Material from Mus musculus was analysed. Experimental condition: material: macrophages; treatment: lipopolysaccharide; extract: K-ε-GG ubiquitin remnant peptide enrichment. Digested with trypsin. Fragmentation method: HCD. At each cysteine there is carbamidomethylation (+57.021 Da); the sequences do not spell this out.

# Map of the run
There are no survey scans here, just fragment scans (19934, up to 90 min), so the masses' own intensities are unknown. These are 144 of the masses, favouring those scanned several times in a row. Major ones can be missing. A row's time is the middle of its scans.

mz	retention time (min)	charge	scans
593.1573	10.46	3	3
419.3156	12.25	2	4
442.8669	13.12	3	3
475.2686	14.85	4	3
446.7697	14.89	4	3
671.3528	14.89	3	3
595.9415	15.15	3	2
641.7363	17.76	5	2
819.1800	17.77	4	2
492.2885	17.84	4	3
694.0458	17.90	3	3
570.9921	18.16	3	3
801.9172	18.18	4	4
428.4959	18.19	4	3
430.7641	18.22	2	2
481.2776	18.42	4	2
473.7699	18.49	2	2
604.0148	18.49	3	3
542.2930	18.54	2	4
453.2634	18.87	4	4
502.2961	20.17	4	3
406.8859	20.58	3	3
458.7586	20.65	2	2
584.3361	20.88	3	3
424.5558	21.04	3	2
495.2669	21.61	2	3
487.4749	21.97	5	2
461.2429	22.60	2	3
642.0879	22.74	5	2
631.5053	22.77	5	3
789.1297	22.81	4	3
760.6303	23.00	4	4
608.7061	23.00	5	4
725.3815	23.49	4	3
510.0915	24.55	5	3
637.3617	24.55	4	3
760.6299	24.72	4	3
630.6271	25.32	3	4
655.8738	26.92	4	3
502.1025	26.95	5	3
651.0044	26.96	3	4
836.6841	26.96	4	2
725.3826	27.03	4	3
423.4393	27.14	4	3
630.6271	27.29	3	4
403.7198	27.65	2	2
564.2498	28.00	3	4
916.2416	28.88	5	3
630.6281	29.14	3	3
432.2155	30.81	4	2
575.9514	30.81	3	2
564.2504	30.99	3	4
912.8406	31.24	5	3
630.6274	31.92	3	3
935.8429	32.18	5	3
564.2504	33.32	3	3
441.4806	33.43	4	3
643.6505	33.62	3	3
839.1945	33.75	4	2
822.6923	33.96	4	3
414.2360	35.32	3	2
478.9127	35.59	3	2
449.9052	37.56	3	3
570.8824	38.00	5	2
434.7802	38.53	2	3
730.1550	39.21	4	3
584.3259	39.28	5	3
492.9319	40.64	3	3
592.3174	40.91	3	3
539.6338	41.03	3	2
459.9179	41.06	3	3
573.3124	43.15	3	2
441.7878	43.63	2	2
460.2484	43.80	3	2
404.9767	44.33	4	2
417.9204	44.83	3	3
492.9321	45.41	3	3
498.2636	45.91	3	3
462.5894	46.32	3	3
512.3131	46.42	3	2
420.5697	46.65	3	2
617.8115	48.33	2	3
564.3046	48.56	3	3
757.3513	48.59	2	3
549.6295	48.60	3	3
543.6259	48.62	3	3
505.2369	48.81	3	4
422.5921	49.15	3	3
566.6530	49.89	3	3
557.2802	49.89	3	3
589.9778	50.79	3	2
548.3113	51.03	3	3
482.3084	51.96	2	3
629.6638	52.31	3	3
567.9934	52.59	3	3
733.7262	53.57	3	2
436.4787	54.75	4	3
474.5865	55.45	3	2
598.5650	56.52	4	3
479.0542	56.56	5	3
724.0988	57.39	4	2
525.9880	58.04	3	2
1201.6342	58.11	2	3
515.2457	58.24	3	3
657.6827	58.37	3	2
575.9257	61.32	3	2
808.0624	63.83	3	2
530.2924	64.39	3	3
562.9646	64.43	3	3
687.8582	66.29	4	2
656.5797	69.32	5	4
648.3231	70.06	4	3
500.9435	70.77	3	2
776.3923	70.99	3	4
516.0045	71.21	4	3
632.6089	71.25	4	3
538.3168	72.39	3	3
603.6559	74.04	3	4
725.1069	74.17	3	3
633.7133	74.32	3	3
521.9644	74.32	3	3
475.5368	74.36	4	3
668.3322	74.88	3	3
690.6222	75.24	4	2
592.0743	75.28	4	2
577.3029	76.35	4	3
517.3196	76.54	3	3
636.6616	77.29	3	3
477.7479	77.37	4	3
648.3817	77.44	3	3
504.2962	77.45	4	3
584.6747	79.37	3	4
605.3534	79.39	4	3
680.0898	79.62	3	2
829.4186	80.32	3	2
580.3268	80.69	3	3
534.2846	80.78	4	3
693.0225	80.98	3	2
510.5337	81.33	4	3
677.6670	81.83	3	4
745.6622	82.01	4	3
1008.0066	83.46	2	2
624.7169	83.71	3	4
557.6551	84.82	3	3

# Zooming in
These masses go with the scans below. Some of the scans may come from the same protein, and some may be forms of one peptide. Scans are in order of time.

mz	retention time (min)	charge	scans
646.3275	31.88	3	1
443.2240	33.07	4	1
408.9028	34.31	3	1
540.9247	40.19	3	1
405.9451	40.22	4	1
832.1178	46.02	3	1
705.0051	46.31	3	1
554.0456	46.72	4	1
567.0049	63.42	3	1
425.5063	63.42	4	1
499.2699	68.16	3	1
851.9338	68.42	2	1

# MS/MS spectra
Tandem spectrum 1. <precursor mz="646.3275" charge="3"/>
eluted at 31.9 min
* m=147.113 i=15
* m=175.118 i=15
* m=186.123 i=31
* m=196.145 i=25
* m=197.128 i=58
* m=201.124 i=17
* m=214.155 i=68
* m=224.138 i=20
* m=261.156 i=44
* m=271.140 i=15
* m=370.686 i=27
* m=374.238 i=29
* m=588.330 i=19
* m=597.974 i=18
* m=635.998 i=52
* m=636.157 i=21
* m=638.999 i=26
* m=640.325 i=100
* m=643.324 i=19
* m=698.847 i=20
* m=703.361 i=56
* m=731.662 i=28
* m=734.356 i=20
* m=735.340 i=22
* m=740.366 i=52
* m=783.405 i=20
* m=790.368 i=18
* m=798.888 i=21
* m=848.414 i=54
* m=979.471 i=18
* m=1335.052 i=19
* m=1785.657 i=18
Best hit: QLVEAHEQGK(gg)DVDLNK
Match confidence: almost certain
Source protein: Elongator complex protein 3 (Elp3, Q9CZX0)
What each peak is: y1 = 147.113 | a2 = 214.155 | b2-18 = 224.138 | y2 = 261.156 | y3 = 374.238 | y5 = 588.330 | parent-18^3 = 640.325 | y11^2 = 698.847 | y6 = 703.361 | y12^2 = 734.356 | b7-17 = 790.368 | y13^2 = 798.888 | y14^2 = 848.414

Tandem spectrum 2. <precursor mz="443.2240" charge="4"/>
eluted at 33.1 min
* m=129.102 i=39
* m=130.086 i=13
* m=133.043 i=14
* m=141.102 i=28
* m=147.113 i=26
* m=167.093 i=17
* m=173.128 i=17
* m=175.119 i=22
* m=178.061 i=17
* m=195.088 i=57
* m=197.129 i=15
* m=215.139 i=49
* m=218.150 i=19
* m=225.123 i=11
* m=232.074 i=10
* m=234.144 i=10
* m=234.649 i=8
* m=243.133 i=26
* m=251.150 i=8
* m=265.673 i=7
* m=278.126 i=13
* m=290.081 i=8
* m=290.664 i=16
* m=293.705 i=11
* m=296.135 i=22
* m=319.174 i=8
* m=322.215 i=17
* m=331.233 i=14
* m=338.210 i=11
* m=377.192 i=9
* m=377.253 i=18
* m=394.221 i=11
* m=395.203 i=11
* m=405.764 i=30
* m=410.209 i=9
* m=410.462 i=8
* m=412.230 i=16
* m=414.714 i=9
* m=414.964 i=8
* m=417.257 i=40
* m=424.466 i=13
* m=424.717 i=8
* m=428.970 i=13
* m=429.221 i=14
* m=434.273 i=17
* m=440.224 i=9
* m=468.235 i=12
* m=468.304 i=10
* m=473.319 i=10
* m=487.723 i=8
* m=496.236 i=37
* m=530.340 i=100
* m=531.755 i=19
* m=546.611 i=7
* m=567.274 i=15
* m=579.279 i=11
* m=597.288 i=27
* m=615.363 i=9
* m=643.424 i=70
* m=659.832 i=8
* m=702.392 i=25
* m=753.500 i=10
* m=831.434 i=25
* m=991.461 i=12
Best hit: GHTVK(gg)AACESFHLAK
Match confidence: almost certain
Source protein: Elongator complex protein 3 (Elp3, Q9CZX0)
What each peak is: y1-18 = 129.102 | y1-17 = 130.086 | immonium C(cam) = 133.043 | y1 = 147.113 | a2 = 167.093 | b2 = 195.088 | y2 = 218.150 | y4^2 = 234.649 | b3-18 = 278.126 | b3 = 296.135 | b5^2 = 319.174 | y3 = 331.233 | b4-18 = 377.192 | b4 = 395.203 | y14^4 = 428.970 | y14^4+i = 429.221 | y8-17^2 = 487.723 | y8^2 = 496.236 | y9^2 = 531.755 | y10^2 = 567.274 | y5 = 615.363 | y6 = 702.392 | y7 = 831.434 | y8 = 991.461

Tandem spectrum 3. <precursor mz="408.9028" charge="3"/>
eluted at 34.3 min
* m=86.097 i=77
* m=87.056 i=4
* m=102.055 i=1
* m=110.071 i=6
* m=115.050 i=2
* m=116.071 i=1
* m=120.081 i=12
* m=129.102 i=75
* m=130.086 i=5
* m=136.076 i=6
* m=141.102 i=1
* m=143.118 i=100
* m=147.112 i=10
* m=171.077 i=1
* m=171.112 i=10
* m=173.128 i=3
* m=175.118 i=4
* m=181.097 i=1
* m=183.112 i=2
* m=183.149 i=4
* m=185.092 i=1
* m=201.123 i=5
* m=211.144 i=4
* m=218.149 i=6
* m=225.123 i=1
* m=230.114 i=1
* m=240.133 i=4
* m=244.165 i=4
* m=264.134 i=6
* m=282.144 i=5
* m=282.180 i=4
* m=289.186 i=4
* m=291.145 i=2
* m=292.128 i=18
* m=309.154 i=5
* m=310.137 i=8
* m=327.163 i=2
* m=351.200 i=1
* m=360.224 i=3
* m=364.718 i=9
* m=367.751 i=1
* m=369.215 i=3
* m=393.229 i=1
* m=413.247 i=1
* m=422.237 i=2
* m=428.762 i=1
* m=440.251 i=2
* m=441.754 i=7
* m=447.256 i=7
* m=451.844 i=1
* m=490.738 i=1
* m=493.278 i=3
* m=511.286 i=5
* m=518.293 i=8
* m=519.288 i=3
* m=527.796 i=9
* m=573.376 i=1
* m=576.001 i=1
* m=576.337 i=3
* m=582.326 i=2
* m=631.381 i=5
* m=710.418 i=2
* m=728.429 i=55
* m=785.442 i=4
Best hit: no peptide assigned

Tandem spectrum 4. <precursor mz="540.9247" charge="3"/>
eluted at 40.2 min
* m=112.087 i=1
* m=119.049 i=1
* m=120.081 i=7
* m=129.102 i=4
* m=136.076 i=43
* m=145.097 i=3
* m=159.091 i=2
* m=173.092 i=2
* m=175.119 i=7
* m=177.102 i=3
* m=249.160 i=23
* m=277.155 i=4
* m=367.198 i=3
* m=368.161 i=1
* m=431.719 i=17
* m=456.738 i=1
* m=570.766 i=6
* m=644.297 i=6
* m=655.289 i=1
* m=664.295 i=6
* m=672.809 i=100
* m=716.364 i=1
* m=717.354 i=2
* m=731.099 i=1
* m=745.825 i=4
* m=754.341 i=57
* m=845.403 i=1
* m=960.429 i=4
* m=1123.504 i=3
Best hit: IYGFYDECK(gg)RR
Match confidence: almost certain
Source protein: Serine/threonine-protein phosphatase PP1-alpha catalytic subunit (Ppp1ca, P62137) (or a close relative)
What each peak is: immonium R-17 = 112.087 | immonium F = 120.081 | immonium Y = 136.076 | y1 = 175.119 | a2 = 249.160 | b2 = 277.155 | y4^2 = 367.198 | int. YGF = 368.161 | y5^2 = 431.719 | y7^2 = 570.766 | y9-17^2 = 664.295 | y9^2 = 672.809 | y4-17 = 716.364 | y10-17^2 = 745.825 | y10^2 = 754.341 | y5-17 = 845.403 | y6-17 = 960.429 | y7-17 = 1123.504

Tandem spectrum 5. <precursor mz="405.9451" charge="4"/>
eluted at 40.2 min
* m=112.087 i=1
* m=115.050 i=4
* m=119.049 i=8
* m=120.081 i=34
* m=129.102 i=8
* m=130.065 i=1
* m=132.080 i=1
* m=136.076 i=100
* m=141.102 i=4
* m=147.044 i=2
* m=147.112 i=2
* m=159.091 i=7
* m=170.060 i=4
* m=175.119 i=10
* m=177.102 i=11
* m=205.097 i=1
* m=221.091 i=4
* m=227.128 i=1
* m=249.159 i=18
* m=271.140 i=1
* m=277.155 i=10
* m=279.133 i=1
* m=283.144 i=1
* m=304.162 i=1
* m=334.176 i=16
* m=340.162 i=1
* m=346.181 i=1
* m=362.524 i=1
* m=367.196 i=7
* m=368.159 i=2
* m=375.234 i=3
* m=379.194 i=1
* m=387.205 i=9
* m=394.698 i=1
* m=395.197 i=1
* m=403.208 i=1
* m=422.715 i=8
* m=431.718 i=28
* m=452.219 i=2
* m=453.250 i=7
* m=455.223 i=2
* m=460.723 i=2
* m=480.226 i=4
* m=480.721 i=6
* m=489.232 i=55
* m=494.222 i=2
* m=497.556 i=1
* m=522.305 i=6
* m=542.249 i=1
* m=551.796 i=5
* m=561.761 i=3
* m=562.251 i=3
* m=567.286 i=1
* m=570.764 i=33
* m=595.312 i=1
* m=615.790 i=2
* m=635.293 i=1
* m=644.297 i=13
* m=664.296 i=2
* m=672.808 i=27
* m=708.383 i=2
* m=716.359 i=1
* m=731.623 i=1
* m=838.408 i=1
Same neutral mass as scan 4, in a different charge state and at about the same time. Shared peaks include that scan's b2, y1, y4^2, y5^2, y7^2 and y9^2.
Best hit: IYGFYDECK(gg)RR
Match confidence: almost certain
Source protein: Serine/threonine-protein phosphatase PP1-alpha catalytic subunit (Ppp1ca, P62137) (or a close relative)
What each peak is: immonium R-17 = 112.087 | immonium F = 120.081 | immonium Y = 136.076 | y1 = 175.119 | int. GF-28 = 177.102 | int. GF = 205.097 | int. YG = 221.091 | a2 = 249.159 | b2 = 277.155 | b3 = 334.176 | y4^2 = 367.196 | int. YGF = 368.159 | y5-18^2 = 422.715 | y5^2 = 431.718 | y6-18^2 = 480.226 | y6-17^2 = 480.721 | y6^2 = 489.232 | y7-18^2 = 561.761 | y7-17^2 = 562.251 | y7^2 = 570.764 | y8-18^2 = 635.293 | y9-17^2 = 664.296 | y9^2 = 672.808 | y4-17 = 716.359

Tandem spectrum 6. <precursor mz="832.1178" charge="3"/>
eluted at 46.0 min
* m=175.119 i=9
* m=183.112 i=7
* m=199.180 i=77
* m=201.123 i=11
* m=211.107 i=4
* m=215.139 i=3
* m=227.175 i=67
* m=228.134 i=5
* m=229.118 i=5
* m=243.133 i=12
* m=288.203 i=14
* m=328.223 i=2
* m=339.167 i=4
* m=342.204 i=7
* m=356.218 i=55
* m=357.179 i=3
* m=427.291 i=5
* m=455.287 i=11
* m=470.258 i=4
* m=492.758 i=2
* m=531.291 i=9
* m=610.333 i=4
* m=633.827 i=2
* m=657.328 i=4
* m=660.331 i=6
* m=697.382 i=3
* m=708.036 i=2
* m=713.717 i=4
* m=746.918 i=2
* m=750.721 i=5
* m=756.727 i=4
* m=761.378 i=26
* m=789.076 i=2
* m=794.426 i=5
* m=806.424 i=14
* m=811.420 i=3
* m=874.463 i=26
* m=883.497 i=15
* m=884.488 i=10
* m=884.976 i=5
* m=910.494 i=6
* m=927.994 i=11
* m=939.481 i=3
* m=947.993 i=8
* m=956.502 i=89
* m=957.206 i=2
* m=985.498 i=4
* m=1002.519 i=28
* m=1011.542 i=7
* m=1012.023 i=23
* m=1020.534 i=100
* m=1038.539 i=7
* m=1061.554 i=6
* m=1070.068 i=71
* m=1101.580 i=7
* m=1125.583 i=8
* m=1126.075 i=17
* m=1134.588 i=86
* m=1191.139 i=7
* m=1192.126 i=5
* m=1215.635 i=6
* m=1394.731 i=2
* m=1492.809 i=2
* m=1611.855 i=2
Best hit: LLEVQGSRPGK(gg)NVQLTENEIR
Match confidence: almost certain
Source protein: Serine/threonine-protein phosphatase PP1-alpha catalytic subunit (Ppp1ca, P62137)
What each peak is: y1 = 175.119 | a2 = 199.180 | int. EV-28 = 201.123 | int. EV-18 = 211.107 | int. LT = 215.139 | b2 = 227.175 | int. VQ = 228.134 | int. EV = 229.118 | int. LE = 243.133 | y2 = 288.203 | a3 = 328.223 | int. EVQ-18 = 339.167 | int. LEV = 342.204 | b3 = 356.218 | int. EVQ = 357.179 | a4 = 427.291 | b4 = 455.287 | int. LEVQ = 470.258 | y8-18^2 = 492.758 | y4 = 531.291 | int. PGK(gg)NV = 610.333 | y5 = 660.331 | b12^2 = 697.382 | y18^3 = 713.717 | b13^2 = 746.918 | y19^3 = 756.727 | y6 = 761.378 | y20^3 = 794.426 | y13^2 = 806.424 | y7 = 874.463 | b8 = 883.497 | y15^2 = 927.994 | y16-17^2 = 947.993 | y16^2 = 956.502 | y8-17 = 985.498 | y8 = 1002.519 | y17-17^2 = 1012.023 | y17^2 = 1020.534 | y18-17^2 = 1061.554 | y18^2 = 1070.068 | y9 = 1101.580 | y19-18^2 = 1125.583 | y19-17^2 = 1126.075 | y19^2 = 1134.588 | y20^2 = 1191.139 | y10 = 1215.635 | b13 = 1492.809 | y13 = 1611.855

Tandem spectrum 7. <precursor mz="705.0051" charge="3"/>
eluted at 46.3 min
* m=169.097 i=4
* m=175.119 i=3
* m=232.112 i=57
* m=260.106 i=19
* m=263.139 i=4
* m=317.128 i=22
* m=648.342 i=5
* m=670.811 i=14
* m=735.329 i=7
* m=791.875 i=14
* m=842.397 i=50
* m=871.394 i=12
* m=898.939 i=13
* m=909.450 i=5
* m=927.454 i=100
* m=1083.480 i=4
Best hit: CVGITIETRPDYCMK(gg)R
Match confidence: almost certain
Source protein: Elongator complex protein 3 (Elp3, Q9CZX0)
What each peak is: y1 = 175.119 | a2 = 232.112 | b2 = 260.106 | b3 = 317.128 | y9^2 = 670.811 | y10^2 = 735.329 | y11^2 = 791.875 | y12^2 = 842.397 | y5 = 871.394 | y13^2 = 898.939 | y14^2 = 927.454 | y7 = 1083.480

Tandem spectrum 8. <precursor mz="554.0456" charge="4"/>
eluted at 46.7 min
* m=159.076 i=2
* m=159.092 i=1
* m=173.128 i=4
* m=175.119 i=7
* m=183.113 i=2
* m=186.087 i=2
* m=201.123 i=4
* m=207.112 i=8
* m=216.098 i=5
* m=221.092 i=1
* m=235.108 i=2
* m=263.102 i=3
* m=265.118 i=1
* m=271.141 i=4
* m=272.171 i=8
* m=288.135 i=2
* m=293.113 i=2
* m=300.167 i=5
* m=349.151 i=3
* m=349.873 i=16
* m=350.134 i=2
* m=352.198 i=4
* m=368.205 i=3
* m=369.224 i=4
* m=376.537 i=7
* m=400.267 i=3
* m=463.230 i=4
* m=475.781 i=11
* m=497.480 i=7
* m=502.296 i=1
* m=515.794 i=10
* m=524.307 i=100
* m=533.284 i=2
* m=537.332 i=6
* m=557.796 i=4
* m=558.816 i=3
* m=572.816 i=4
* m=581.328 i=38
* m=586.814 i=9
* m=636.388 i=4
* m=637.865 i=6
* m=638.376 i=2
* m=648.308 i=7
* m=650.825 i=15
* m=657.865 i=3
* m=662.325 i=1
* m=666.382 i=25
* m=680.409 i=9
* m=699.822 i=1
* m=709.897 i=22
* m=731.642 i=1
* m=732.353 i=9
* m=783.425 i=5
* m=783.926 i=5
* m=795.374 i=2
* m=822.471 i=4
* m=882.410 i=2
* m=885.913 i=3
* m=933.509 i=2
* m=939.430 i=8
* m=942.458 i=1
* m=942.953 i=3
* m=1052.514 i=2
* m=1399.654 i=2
Best hit: GK(gg)YGQFSGLNPGGRPITPPR
Match confidence: almost certain
Source protein: Serine/threonine-protein phosphatase PP1-alpha catalytic subunit (Ppp1ca, P62137)
What each peak is: y1 = 175.119 | int. GQ = 186.087 | int. FS-28 = 207.112 | int. YG = 221.092 | int. FS = 235.108 | y2 = 272.171 | b2 = 300.167 | int. YGQ = 349.151 | y10^3 = 349.873 | y3-17 = 352.198 | int. PGGR = 368.205 | y3 = 369.224 | b3 = 463.230 | y9^2 = 475.781 | y10-17^2 = 515.794 | y10^2 = 524.307 | y11-17^2 = 572.816 | y11^2 = 581.328 | y12^2 = 637.865 | b5 = 648.308 | y13-17^2 = 657.865 | y13^2 = 666.382 | y6 = 680.409 | y14^2 = 709.897 | y15^2 = 783.425 | y15^2+i = 783.926 | b6 = 795.374 | b7 = 882.410 | b8 = 939.430 | b9 = 1052.514

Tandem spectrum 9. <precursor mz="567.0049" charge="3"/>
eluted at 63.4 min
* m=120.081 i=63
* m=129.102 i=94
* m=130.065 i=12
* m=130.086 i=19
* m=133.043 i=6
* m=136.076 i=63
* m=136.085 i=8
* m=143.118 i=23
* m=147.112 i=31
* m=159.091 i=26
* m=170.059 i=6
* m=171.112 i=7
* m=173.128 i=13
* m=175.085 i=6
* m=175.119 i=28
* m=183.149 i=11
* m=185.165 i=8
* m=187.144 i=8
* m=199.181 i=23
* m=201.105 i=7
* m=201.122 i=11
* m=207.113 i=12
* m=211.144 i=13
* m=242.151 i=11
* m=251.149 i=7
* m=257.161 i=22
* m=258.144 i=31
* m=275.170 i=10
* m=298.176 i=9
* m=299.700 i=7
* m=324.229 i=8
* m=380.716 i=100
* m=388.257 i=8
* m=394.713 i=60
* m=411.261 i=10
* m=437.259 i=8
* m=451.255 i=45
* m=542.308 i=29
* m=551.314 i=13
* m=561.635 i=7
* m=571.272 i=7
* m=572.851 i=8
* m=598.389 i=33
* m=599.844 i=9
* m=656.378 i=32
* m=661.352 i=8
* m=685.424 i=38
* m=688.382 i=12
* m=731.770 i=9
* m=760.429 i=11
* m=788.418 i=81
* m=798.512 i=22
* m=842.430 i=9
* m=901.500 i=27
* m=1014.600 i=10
Best hit: AYIRFHLISPLIQK
Match confidence: almost certain
Source protein: Nardilysin (Nrdc, Q8BHG1)
What each peak is: immonium F = 120.081 | y1-18 = 129.102 | y1-17 = 130.086 | immonium Y = 136.076 | y1 = 147.112 | int. IS-28 = 173.128 | int. PL-28 = 183.149 | int. IS = 201.122 | a2 = 207.113 | int. PL = 211.144 | int. IQ = 242.151 | int. HL = 251.149 | y2-18 = 257.161 | y2-17 = 258.144 | y2 = 275.170 | int. ISP = 298.176 | y5^2 = 299.700 | int. PLI = 324.229 | y3 = 388.257 | b6^2 = 394.713 | int. LISP = 411.261 | b7^2 = 451.255 | b9-18^2 = 542.308 | b9^2 = 551.314 | y5 = 598.389 | b10^2 = 599.844 | b11^2 = 656.378 | y6 = 685.424 | a6 = 760.429 | b6 = 788.418 | y7 = 798.512 | b7 = 901.500 | b8 = 1014.600

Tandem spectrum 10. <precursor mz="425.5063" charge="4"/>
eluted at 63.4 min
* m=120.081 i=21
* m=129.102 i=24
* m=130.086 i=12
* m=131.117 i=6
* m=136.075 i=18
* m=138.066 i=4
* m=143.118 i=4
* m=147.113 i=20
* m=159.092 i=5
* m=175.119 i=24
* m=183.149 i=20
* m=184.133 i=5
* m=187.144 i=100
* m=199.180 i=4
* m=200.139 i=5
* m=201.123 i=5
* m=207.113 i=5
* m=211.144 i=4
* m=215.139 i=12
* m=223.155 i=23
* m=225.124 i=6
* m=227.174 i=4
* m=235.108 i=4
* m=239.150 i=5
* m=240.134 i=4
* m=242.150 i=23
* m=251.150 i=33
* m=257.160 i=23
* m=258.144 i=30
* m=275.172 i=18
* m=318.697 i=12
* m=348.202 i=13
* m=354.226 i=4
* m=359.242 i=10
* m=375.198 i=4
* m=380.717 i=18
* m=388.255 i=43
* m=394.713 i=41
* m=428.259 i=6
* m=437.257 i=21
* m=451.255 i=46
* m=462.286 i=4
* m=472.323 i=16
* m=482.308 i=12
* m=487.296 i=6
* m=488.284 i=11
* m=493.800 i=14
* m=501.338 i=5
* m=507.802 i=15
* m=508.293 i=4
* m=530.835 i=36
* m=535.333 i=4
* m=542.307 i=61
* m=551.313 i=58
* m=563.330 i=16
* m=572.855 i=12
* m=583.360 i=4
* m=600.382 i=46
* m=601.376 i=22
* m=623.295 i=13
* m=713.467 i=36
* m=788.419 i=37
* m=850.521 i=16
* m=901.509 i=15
The same neutral mass as scan 9, in a different charge state and at about the same time. Shared peaks include that scan's b6, b6^2, b7, b7^2, b9^2, y1, y2 and y3.
Best hit: AYIRFHLISPLIQK
Match confidence: almost certain
Source protein: Nardilysin (Nrdc, Q8BHG1)
What each peak is: immonium F = 120.081 | y1-18 = 129.102 | y1-17 = 130.086 | immonium Y = 136.075 | y1 = 147.113 | a2 = 207.113 | b2 = 235.108 | y2-18 = 257.160 | y2-17 = 258.144 | y2 = 275.172 | y3 = 388.255 | b6^2 = 394.713 | b7^2 = 451.255 | y4 = 501.338 | b8^2 = 507.802 | b9-18^2 = 542.307 | b9^2 = 551.313 | b6 = 788.419 | b7 = 901.509

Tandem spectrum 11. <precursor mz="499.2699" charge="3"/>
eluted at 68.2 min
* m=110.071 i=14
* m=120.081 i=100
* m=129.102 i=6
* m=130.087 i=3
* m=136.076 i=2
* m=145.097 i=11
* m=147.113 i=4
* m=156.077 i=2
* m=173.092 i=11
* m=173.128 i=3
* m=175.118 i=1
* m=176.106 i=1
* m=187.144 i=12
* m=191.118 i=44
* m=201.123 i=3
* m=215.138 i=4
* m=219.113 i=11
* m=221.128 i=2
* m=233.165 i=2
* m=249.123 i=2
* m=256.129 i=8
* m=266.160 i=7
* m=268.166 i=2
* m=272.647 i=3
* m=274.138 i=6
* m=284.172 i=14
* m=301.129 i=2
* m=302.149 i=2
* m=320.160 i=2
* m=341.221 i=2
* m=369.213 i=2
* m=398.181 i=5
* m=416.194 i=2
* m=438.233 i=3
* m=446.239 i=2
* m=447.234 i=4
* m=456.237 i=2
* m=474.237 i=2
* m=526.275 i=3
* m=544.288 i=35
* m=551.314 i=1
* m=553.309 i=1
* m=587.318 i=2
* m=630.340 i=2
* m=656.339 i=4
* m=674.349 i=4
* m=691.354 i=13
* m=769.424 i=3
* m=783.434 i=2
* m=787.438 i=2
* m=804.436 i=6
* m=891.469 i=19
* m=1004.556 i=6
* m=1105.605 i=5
Best hit: AFTATLSLFPYHK
Match confidence: almost certain
Source protein: Nardilysin (Nrdc, Q8BHG1)
What each peak is: immonium H = 110.071 | immonium F = 120.081 | y1-18 = 129.102 | y1-17 = 130.087 | immonium Y = 136.076 | int. TA-28 = 145.097 | y1 = 147.113 | int. TA = 173.092 | int. LS-28 = 173.128 | int. TL-28 = 187.144 | a2 = 191.118 | int. LS = 201.123 | int. TL = 215.138 | b2 = 219.113 | int. FT-28 = 221.128 | int. FT = 249.123 | int. TAT-18 = 256.129 | y2-18 = 266.160 | y4^2 = 272.647 | int. TAT = 274.138 | y2 = 284.172 | int. YH = 301.129 | b3-18 = 302.149 | b3 = 320.160 | int. PYH = 398.181 | y7^2 = 446.239 | y3 = 447.234 | b5-18 = 474.237 | y4-18 = 526.275 | y4 = 544.288 | y9^2 = 553.309 | b6-18 = 587.318 | y11-18^2 = 630.340 | b7-18 = 674.349 | y5 = 691.354 | b8-18 = 787.438 | y6 = 804.436 | y7 = 891.469 | y8 = 1004.556 | y9 = 1105.605

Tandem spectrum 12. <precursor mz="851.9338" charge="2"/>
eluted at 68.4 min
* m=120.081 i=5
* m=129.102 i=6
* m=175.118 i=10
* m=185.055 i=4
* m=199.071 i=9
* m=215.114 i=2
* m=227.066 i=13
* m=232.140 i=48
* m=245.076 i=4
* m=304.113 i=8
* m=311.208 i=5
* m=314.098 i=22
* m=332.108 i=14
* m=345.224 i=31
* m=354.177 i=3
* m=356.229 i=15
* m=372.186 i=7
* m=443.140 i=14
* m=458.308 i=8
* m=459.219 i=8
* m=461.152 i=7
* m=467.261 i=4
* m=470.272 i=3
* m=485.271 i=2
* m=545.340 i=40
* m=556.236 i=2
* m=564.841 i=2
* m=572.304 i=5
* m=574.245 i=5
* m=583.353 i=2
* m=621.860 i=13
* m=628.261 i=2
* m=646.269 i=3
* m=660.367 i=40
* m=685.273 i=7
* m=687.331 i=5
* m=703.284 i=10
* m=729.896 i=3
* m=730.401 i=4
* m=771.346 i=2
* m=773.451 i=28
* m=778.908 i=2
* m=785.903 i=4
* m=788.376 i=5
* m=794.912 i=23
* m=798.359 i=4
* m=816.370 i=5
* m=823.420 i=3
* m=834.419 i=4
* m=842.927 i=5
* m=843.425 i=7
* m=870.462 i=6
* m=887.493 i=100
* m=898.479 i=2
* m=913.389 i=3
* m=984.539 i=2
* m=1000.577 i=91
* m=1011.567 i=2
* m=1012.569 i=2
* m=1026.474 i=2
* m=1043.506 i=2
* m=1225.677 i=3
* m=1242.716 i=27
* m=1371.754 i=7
Best hit: (ac)-SDSEK(gg)LNLDSIIGR
Match confidence: almost certain
Source protein: Serine/threonine-protein phosphatase PP1-alpha catalytic subunit (Ppp1ca, P62137)
What each peak is: y1 = 175.118 | y2-17 = 215.114 | b2-18 = 227.066 | y2 = 232.140 | b2 = 245.076 | a3 = 304.113 | b3-18 = 314.098 | b3 = 332.108 | y3 = 345.224 | int. EK(gg)-18 = 354.177 | int. K(gg)L = 356.229 | int. EK(gg) = 372.186 | b4-18 = 443.140 | y4 = 458.308 | int. SEK(gg) = 459.219 | b4 = 461.152 | int. EK(gg)L-18 = 467.261 | int. K(gg)LN = 470.272 | int. EK(gg)L = 485.271 | y5 = 545.340 | int. SEK(gg)L = 572.304 | int. DSEK(gg) = 574.245 | int. K(gg)LNL = 583.353 | y10^2 = 621.860 | y6 = 660.367 | b5-18 = 685.273 | b5 = 703.284 | y12^2 = 729.896 | y12^2+i = 730.401 | y7 = 773.451 | a6 = 788.376 | b6-18 = 798.359 | b6 = 816.370 | parent-18^2 = 842.927 | parent-17^2 = 843.425 | y8-17 = 870.462 | y8 = 887.493 | b7-17 = 913.389 | y9 = 1000.577 | b8-17 = 1026.474 | b8 = 1043.506 | y10-17 = 1225.677 | y10 = 1242.716 | y11 = 1371.754

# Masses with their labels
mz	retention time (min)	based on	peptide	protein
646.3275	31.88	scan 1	QLVEAHEQGK(gg)DVDLNK	Elp3
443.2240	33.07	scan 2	GHTVK(gg)AACESFHLAK	Elp3
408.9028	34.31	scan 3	not assigned	-
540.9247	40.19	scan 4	IYGFYDECK(gg)RR	Ppp1ca (or a close relative)
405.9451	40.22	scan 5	IYGFYDECK(gg)RR	Ppp1ca (or a close relative)
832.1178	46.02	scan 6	LLEVQGSRPGK(gg)NVQLTENEIR	Ppp1ca
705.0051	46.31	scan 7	CVGITIETRPDYCMK(gg)R	Elp3
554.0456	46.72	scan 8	GK(gg)YGQFSGLNPGGRPITPPR	Ppp1ca
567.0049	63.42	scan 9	AYIRFHLISPLIQK	Nrdc
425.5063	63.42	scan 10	AYIRFHLISPLIQK	Nrdc
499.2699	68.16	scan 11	AFTATLSLFPYHK	Nrdc
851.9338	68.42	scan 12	(ac)-SDSEK(gg)LNLDSIIGR	Ppp1ca

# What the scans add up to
- Scans 1, 2 and 7: 3 peptides of Elongator complex protein 3 (Elp3, Q9CZX0). These scans cover residues 25-40, 215-230 and 261-275 of its 547 residues.
- Scans 4, 5, 6, 8 and 12: 4 peptides of Serine/threonine-protein phosphatase PP1-alpha catalytic subunit (Ppp1ca, P62137). These scans cover residues 2-36, 133-143 and 304-323 of its 330 residues. 1 of the peptides could also come from a close relative.
- Scans 9, 10 and 11: 2 peptides of Nardilysin (Nrdc, Q8BHG1). These scans cover residues 715-728 and 1146-1158 of its 1161 residues.